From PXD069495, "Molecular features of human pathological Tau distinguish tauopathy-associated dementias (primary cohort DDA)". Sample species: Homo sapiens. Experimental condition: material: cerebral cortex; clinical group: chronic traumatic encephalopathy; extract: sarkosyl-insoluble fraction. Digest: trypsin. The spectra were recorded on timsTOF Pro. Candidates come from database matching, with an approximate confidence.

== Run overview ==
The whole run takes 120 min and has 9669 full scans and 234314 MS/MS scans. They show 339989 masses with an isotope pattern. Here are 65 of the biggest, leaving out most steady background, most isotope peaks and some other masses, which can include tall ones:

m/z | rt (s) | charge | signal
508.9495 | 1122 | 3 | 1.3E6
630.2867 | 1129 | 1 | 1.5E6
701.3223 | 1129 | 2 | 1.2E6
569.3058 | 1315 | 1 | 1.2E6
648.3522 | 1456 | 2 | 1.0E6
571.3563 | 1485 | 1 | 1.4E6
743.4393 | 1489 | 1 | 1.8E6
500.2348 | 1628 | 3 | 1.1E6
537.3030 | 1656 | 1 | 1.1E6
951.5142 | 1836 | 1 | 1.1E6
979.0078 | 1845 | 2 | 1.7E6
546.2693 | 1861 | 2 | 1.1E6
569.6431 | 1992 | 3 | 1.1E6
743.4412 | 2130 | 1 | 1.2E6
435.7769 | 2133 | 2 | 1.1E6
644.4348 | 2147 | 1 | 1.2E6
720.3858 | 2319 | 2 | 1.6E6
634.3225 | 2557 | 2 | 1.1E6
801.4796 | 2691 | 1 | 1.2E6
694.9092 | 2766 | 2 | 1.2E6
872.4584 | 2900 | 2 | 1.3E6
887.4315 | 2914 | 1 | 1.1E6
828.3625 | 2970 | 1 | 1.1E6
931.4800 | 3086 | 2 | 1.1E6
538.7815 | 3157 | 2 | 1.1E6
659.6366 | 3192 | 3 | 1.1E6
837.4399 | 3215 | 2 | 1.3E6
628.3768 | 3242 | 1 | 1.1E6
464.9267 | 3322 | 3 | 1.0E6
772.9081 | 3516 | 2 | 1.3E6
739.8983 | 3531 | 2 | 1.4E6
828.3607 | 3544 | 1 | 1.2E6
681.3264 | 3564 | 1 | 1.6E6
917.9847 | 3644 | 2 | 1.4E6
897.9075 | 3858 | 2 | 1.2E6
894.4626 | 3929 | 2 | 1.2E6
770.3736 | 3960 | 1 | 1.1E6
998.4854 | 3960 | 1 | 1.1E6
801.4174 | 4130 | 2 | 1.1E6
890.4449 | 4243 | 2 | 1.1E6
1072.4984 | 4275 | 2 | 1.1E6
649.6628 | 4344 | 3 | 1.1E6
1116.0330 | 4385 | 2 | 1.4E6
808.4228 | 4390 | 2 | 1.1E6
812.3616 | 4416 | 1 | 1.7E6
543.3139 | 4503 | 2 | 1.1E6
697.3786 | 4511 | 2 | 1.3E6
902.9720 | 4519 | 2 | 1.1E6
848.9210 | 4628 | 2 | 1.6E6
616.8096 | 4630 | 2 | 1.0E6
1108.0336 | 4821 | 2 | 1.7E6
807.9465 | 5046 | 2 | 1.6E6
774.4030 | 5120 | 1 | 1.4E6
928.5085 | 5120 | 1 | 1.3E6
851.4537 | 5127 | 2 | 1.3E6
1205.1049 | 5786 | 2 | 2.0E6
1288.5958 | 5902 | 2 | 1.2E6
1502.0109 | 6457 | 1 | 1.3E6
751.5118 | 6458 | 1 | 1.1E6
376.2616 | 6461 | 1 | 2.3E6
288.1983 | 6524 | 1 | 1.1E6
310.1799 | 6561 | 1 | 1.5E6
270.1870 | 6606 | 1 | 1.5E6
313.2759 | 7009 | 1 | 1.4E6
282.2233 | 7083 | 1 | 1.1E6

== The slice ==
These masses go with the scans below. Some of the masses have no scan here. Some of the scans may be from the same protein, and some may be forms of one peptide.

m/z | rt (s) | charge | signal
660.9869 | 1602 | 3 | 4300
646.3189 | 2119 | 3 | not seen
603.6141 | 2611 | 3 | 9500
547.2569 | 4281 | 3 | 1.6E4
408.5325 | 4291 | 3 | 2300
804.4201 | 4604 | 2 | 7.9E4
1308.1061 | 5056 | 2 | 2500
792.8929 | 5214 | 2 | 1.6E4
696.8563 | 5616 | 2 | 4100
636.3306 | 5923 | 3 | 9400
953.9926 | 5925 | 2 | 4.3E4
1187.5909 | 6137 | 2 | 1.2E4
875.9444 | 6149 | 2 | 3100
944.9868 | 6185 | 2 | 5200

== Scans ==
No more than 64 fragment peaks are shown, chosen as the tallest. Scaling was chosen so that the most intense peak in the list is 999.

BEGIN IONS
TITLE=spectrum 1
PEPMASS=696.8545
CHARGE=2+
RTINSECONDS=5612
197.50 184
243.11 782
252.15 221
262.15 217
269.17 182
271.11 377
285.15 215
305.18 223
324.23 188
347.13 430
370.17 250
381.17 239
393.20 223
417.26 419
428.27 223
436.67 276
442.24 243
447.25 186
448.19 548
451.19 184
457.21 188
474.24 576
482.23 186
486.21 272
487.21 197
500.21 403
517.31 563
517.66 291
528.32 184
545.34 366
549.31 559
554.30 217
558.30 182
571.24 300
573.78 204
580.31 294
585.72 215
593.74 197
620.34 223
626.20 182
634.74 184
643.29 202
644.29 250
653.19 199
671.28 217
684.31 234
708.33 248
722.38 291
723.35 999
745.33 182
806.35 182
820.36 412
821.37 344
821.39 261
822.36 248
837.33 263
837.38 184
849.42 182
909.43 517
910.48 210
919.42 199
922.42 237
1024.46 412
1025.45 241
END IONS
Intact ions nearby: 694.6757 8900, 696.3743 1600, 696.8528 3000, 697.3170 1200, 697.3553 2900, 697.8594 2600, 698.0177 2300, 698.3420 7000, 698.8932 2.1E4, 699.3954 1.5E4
Candidate sequences:
1) GVLFGVPGAFTPGC(pam)	fair, 70%
From: Peroxiredoxin-5, mitochondrial (PRDX5, P30044), if the peptide is right
Peak labels:
347.13  y3
448.19  y4
820.36  y8
919.42  y9
417.26  b4

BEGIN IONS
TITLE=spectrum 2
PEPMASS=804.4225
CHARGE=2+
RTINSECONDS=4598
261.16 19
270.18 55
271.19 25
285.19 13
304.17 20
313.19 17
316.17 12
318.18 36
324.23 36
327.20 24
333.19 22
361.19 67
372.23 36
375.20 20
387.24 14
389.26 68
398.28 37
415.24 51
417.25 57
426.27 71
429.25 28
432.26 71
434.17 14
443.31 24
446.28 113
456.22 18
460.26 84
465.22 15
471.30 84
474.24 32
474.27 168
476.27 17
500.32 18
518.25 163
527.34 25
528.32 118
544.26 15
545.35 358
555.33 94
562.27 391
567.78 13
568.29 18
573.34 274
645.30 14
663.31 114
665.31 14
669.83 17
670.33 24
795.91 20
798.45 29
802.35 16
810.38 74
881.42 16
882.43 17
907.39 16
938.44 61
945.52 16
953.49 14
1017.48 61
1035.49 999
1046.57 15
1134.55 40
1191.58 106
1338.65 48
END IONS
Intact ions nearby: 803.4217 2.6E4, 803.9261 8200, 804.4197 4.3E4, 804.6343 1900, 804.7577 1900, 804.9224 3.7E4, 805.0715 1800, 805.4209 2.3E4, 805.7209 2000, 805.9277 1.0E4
Candidate sequences:
1) GVLFGVPGAFTPGC(pam)SK	firm, 99%
From: Peroxiredoxin-5, mitochondrial (PRDX5, P30044)
Peak labels:
465.22  y4
562.27  y5
663.31  y6
810.38  y7
881.42  y8
938.44  y9
1035.49  y10
518.25  y10^2
1134.55  y11
567.78  y11^2
1191.58  y12
1338.65  y13
669.83  y13^2
270.18  b3
417.25  b4
474.27  b5
573.34  b6
798.45  b9
945.52  b10
1046.57  b11
544.26  y5-H2O
645.30  y6-H2O
1017.48  y10-H2O
555.33  b6-H2O
389.26  a4
446.28  a5
545.35  a6
795.91  prec-NH3^2
261.16  LF internal
304.17  FGV internal
318.18  LFG internal
474.24  PGAFT internal
670.33  y13^2 13C
882.43  y8 13C

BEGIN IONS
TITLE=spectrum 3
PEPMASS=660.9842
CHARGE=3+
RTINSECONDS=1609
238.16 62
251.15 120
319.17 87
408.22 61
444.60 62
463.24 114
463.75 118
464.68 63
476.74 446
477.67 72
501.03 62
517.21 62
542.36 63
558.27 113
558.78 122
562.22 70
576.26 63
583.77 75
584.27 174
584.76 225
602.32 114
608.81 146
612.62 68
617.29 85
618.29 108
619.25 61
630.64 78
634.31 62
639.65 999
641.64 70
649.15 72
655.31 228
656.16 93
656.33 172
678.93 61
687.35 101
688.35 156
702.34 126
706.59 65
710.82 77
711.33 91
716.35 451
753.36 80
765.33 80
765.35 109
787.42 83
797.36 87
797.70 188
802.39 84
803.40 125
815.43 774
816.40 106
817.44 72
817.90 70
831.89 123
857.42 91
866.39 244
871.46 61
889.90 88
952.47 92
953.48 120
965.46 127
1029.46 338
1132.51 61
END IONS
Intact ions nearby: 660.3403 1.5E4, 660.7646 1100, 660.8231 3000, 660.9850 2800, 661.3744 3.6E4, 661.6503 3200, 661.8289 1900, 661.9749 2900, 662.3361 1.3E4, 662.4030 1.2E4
Candidate sequences:
1) RGQTC(pam)VVHYTGM(ox)LEDGK	firm, 99%
From: Peptidyl-prolyl cis-trans isomerase FKBP1A (FKBP1A, P62942)
Peak labels:
319.17  y3
765.35  y7
866.39  y8
1029.46  y9
583.77  y10^2
617.29  b5
716.35  b6
815.43  b7
408.22  b7^2
952.47  b8
476.74  b8^2
558.27  b9^2
608.81  b10^2
710.82  b12^2
831.89  b14^2
802.39  y8-CH4SO
965.46  y9-CH4SO
787.42  a7
639.65  prec-CH4SO^3
655.31  prec-NH3^3
558.78  b9^2 13C
711.33  b12^2 13C

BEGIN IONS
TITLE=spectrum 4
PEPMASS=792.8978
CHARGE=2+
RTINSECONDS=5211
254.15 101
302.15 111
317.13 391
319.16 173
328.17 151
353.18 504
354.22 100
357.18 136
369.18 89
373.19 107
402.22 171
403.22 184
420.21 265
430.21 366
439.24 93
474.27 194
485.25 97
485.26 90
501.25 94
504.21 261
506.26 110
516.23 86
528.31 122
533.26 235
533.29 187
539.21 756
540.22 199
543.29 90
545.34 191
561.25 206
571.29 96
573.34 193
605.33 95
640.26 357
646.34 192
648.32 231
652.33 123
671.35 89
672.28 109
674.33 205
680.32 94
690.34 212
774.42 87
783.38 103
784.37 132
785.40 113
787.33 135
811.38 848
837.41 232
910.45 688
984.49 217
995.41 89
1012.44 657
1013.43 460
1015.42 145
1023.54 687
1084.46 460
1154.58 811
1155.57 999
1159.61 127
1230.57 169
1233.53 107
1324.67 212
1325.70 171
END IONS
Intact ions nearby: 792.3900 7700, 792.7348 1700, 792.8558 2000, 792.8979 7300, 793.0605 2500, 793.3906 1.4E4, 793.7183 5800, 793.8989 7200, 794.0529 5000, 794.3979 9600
Candidate sequences: no peptide assigned

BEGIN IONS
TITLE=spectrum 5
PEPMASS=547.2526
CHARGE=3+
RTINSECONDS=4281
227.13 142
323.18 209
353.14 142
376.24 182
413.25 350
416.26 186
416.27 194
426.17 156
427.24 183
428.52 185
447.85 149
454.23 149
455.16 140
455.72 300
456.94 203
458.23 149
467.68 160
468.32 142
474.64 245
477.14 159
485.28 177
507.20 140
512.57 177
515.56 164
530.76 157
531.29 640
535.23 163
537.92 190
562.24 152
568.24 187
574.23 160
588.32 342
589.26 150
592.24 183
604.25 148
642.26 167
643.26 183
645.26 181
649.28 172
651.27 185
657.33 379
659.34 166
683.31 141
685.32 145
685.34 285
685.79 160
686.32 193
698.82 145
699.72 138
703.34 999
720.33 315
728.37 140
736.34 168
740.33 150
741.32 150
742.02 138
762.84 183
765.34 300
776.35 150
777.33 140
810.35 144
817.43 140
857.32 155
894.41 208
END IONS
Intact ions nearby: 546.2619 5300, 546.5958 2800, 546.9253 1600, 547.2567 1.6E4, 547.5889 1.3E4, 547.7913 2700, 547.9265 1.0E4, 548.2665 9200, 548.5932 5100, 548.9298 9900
Candidate sequences: no reliable match

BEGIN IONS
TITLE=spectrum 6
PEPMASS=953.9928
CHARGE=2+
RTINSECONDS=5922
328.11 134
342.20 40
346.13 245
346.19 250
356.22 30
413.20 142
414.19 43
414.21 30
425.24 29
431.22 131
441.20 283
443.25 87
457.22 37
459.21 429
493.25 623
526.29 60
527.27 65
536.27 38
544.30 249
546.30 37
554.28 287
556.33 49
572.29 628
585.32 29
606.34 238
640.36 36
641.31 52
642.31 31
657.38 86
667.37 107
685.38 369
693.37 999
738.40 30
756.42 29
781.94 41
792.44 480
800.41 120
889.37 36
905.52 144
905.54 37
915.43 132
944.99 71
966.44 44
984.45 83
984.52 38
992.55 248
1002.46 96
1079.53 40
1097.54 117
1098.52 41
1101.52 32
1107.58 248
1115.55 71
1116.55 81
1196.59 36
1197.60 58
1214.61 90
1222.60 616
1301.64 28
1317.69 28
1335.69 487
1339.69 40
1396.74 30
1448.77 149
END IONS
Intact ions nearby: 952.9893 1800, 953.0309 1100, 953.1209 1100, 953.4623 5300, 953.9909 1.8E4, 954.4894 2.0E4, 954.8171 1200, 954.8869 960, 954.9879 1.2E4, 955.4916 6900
Candidate sequences:
1) ETDLLLDDSLVSIFGNR	firm, 99%
From: Peroxiredoxin-5, mitochondrial (PRDX5, P30044)
Peak labels:
346.19  y3
493.25  y4
606.34  y5
693.37  y6
792.44  y7
905.52  y8
992.55  y9
1107.58  y10
554.28  y10^2
1222.60  y11
1335.69  y12
1448.77  y13
346.13  b3
459.21  b4
572.29  b5
685.38  b6
800.41  b7
915.43  b8
1002.46  b9
1115.55  b10
1214.61  b11
1301.64  b12
1317.69  y12-H2O
328.11  b3-H2O
441.20  b4-H2O
667.37  b6-H2O
984.45  b9-H2O
1097.54  b10-H2O
1196.59  b11-H2O
1396.74  b13-H2O
431.22  a4
544.30  a5
657.38  a6
944.99  prec-H2O^2
342.20  DLL internal
443.25  TDLL internal
1116.55  b10 13C

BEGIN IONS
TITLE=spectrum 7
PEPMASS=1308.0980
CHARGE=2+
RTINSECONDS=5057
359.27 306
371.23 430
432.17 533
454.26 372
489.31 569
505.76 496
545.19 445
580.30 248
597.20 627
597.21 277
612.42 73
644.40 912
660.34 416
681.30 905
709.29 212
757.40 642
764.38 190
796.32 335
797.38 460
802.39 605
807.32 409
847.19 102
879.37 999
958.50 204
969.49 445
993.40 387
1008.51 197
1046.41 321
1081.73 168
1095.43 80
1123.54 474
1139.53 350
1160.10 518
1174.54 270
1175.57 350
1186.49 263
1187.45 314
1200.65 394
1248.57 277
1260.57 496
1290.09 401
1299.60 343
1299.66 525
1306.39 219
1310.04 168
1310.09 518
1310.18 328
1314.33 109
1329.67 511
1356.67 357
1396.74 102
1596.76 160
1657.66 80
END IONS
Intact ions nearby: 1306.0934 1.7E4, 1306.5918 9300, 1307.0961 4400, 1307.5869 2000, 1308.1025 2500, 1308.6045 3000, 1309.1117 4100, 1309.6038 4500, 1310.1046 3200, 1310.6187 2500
Candidate sequences:
1) (fo)-SFDSMISTNC(pam)TEELENAGVEVLK	speculative, 20%
2) SFDS(fo)MISTNC(pam)TEELENAGVEVLK	speculative, 5%
3) S(fo)FDSMISTNC(pam)TEELENAGVEVLK	speculative, 5%
The site of the modification is ambiguous.
From: Glutathione reductase, mitochondrial (GSR, P00390), if the peptide is right
Peak labels for the first candidate:
359.27  y3
644.40  y6
958.50  y9
1200.65  y11
1329.67  y12
709.29  b6
796.32  b7
1657.66  b14
879.37  b8-H2O
993.40  b9-H2O
1299.60  prec-NH3^2

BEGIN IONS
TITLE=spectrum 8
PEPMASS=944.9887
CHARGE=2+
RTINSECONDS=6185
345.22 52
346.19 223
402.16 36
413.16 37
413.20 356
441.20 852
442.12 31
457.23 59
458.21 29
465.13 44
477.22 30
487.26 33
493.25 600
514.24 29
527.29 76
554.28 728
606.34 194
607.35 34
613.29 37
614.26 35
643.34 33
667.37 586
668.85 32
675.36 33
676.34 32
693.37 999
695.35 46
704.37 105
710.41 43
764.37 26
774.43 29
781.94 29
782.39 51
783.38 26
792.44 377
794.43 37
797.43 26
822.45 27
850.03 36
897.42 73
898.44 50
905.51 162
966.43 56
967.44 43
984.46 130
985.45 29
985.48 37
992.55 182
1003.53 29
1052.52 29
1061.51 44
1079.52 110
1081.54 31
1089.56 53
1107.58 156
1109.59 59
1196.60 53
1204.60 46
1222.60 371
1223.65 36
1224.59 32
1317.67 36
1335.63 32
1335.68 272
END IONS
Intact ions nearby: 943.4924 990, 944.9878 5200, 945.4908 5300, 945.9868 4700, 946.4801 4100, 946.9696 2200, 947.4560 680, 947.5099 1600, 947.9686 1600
Compared with scan 6, the neutral mass is about 18.01 Da lighter. Recurring here: that scan's y5, y6, y7, y8, y9, y10, y11 and y12. Shifted by that mass: scan 6's b4 to 441.20, b5 to 554.28, b6 to 667.37, b7 to 782.39, b8 to 897.42.
Candidate sequences:
1) (pyro)-ETDLLLDDSLVSIFGNR	fair, 75%
From: Peroxiredoxin-5, mitochondrial (PRDX5, P30044), if the peptide is right
Peak labels:
346.19  y3
493.25  y4
606.34  y5
693.37  y6
792.44  y7
905.51  y8
992.55  y9
1107.58  y10
1222.60  y11
1335.68  y12
441.20  b4
554.28  b5
667.37  b6
782.39  b7
897.42  b8
984.46  b9
1196.60  b11
675.36  y6-H2O
676.34  y6-NH3
774.43  y7-H2O
1089.56  y10-H2O
1204.60  y11-H2O
1317.67  y12-H2O
764.37  b7-H2O
966.43  b9-H2O
1079.52  b10-H2O
413.20  a4
457.23  LLDD internal

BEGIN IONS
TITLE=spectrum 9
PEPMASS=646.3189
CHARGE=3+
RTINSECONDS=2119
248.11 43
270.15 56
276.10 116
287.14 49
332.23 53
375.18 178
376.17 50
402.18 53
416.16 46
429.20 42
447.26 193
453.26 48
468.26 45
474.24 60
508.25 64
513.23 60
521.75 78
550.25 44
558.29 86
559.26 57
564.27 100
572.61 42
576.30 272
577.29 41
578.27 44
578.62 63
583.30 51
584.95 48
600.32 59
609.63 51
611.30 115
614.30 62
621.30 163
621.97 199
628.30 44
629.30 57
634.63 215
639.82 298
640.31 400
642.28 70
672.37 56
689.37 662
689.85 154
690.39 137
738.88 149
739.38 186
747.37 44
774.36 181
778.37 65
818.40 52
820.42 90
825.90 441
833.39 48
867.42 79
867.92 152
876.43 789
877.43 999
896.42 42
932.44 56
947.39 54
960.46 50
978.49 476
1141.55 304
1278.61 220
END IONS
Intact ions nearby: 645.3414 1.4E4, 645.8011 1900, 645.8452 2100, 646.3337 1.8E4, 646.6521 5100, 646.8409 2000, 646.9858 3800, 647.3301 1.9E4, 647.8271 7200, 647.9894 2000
Candidate sequences:
1) GQTC(pam)VVHYTGMLEDGKK	firm, 99%
From: Peptidyl-prolyl cis-trans isomerase FKBP1A (FKBP1A, P62942)
Peak labels:
332.23  y3
447.26  y4
576.30  y5
820.42  y7
877.43  y8
978.49  y9
1141.55  y10
1278.61  y11
639.82  y11^2
738.88  y13^2
825.90  y14^2
876.43  y15^2
287.14  b3
559.26  b10^2
558.29  y5-H2O
672.37  y6-NH3
960.46  y9-H2O
867.42  y15-H2O^2
867.92  y15-NH3^2
642.28  b6-NH3
778.37  b7-H2O
521.75  b9-H2O^2
550.25  b10-H2O^2
640.31  prec-H2O^3
276.10  TC(pam) internal
402.18  HYT internal
474.24  TC(pam)VV internal
739.38  y13^2 13C

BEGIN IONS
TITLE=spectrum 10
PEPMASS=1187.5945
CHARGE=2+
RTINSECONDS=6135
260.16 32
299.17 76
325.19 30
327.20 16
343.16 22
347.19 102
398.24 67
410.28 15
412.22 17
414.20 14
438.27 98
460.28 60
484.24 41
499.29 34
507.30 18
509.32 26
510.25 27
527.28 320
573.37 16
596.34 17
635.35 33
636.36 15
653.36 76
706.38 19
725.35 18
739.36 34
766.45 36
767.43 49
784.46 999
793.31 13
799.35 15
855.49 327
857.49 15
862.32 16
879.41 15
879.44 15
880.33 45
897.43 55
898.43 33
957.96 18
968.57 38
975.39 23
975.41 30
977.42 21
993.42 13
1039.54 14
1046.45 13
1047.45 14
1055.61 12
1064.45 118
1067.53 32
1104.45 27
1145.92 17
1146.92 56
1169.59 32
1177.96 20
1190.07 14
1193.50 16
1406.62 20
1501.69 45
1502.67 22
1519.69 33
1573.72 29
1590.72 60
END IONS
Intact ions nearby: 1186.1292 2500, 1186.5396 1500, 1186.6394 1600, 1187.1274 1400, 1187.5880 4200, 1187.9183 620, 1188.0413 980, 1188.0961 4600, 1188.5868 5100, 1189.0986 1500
Candidate sequences:
1) ALNVEPDGTGLTC(triox)SLAPNIISQL	good, 85%
From: Peroxiredoxin-5, mitochondrial (PRDX5, P30044)
Peak labels:
260.16  y2
347.19  y3
460.28  y4
573.37  y5
784.46  y7
855.49  y8
968.57  y9
1055.61  y10
299.17  b3
398.24  b4
527.28  b5
739.36  b7
897.43  b9
1067.53  b11
1406.62  b14
1519.69  b15
1590.72  b16
766.45  y7-H2O
767.43  y7-NH3
510.25  b5-NH3
879.41  b9-H2O
1501.69  b15-H2O
1502.67  b15-NH3
1573.72  b16-NH3
499.29  a5
1039.54  a11
325.19  PNI internal
343.16  NVE internal
438.27  PNII internal
653.36  PNIISQ internal

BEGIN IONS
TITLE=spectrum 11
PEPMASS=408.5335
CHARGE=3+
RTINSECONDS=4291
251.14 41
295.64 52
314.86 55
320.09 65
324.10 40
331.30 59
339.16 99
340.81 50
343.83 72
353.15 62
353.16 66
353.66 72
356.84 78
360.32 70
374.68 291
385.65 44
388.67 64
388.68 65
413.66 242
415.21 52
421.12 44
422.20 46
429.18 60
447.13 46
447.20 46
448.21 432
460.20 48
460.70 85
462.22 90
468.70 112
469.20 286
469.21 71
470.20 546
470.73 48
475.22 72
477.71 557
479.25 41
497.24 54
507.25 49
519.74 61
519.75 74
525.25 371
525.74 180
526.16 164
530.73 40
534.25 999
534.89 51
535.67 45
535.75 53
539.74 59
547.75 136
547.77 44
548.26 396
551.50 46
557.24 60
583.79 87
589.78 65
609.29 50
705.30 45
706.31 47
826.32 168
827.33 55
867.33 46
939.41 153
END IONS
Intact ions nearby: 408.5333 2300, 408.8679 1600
Candidate sequences: no peptide assigned

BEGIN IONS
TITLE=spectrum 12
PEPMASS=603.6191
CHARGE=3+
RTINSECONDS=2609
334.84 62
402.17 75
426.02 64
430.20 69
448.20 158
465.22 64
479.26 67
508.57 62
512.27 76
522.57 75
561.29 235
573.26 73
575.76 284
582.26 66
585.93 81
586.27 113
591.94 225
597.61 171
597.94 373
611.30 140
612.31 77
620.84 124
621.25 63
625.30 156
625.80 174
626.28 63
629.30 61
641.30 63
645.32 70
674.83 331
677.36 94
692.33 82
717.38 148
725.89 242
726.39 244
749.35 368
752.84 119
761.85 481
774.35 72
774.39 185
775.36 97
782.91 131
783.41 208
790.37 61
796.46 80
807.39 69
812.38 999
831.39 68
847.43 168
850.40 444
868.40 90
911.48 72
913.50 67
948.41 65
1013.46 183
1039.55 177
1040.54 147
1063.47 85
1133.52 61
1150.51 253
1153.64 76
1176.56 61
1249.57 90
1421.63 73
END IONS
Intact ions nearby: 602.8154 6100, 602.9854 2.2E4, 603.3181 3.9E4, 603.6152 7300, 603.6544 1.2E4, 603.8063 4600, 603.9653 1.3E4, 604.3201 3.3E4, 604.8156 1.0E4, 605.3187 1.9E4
Relative to scan 9, the neutral mass is about 128.10 Da lighter. Shifted by that mass: scan 9's y5 to 448.20 (y4 here), y7 to 692.33 (y6 here), y8 to 749.35 (y7 here), y9 to 850.40 (y8 here), y10 to 1013.46 (y9 here).
Candidate sequences:
1) GQTC(pam)VVHYTGMLEDGK	firm, 99%
From: Peptidyl-prolyl cis-trans isomerase FKBP1A (FKBP1A, P62942)
Peak labels:
448.20  y4
561.29  y5
692.33  y6
749.35  y7
850.40  y8
1013.46  y9
1150.51  y10
575.76  y10^2
625.30  y11^2
674.83  y12^2
761.85  y13^2
812.38  y14^2
430.20  y4-H2O
752.84  y13-H2O^2
641.30  b6-H2O
597.61  prec-H2O^3
597.94  prec-NH3^3
402.17  HYT internal
625.80  y11^2 13C

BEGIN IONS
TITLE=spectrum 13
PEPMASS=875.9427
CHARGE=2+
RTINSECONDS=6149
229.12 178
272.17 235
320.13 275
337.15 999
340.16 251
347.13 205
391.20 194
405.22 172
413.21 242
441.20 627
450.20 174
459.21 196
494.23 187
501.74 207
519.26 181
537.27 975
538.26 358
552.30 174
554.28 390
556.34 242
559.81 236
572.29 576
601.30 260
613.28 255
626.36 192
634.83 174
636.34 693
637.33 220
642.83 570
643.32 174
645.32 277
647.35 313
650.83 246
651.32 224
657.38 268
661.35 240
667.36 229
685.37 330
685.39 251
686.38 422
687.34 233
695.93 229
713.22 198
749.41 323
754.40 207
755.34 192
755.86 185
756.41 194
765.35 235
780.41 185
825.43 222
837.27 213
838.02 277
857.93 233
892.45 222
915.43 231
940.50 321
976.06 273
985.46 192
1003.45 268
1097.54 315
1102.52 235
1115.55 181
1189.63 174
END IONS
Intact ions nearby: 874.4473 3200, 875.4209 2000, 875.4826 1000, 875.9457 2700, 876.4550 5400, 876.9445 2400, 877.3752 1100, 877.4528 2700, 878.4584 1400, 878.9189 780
Compared with scan 6, the neutral mass is about 156.10 Da lighter. The peaks in common include scan 6's b4, b5, b6, b8 and b10. Shifted by that mass: scan 6's y4 to 337.15 (y3 here), y6 to 537.27 (y5 here), y7 to 636.34 (y6 here), y8 to 749.41 (y7 here).
Candidate sequences:
1) ETDLLLDDSLVSIFGN	firm, 99%
From: Peroxiredoxin-5, mitochondrial (PRDX5, P30044)
Peak labels:
337.15  y3
537.27  y5
636.34  y6
749.41  y7
459.21  b4
572.29  b5
685.37  b6
915.43  b8
1115.55  b10
320.13  y3-NH3
519.26  y5-H2O
441.20  b4-H2O
554.28  b5-H2O
667.36  b6-H2O
1097.54  b10-H2O
657.38  a6

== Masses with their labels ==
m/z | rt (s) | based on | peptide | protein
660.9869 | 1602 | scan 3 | RGQTC(pam)VVHYTGM(ox)LEDGK | FKBP1A
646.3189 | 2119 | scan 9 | GQTC(pam)VVHYTGMLEDGKK | FKBP1A
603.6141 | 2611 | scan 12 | GQTC(pam)VVHYTGMLEDGK | FKBP1A
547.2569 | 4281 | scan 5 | unknown | -
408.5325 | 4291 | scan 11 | unknown | -
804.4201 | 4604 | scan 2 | GVLFGVPGAFTPGC(pam)SK | PRDX5
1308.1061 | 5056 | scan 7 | (fo)-SFDSMISTNC(pam)TEELENAGVEVLK (only a guess) | GSR, if the peptide is right
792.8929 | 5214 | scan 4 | unknown | -
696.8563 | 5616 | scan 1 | GVLFGVPGAFTPGC(pam) (uncertain) | PRDX5, if the peptide is right
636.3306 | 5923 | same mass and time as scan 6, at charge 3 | ETDLLLDDSLVSIFGNR | PRDX5
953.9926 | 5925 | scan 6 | ETDLLLDDSLVSIFGNR | PRDX5
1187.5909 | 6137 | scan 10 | ALNVEPDGTGLTC(triox)SLAPNIISQL | PRDX5
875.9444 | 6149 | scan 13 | ETDLLLDDSLVSIFGN | PRDX5
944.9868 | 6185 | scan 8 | (pyro)-ETDLLLDDSLVSIFGNR (uncertain) | PRDX5, if the peptide is right

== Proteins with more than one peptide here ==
- Scans 2, 6, 10 and 13: 4 peptides of Peroxiredoxin-5, mitochondrial (PRDX5, P30044). These scans cover residues 87-102, 160-176 and 192-214 of its 214 residues. Scans 1 and 8 may belong here too.
- Scans 3, 9 and 12: 3 peptides of Peptidyl-prolyl cis-trans isomerase FKBP1A (FKBP1A, P62942). These scans cover residues 19-36 of its 108 residues.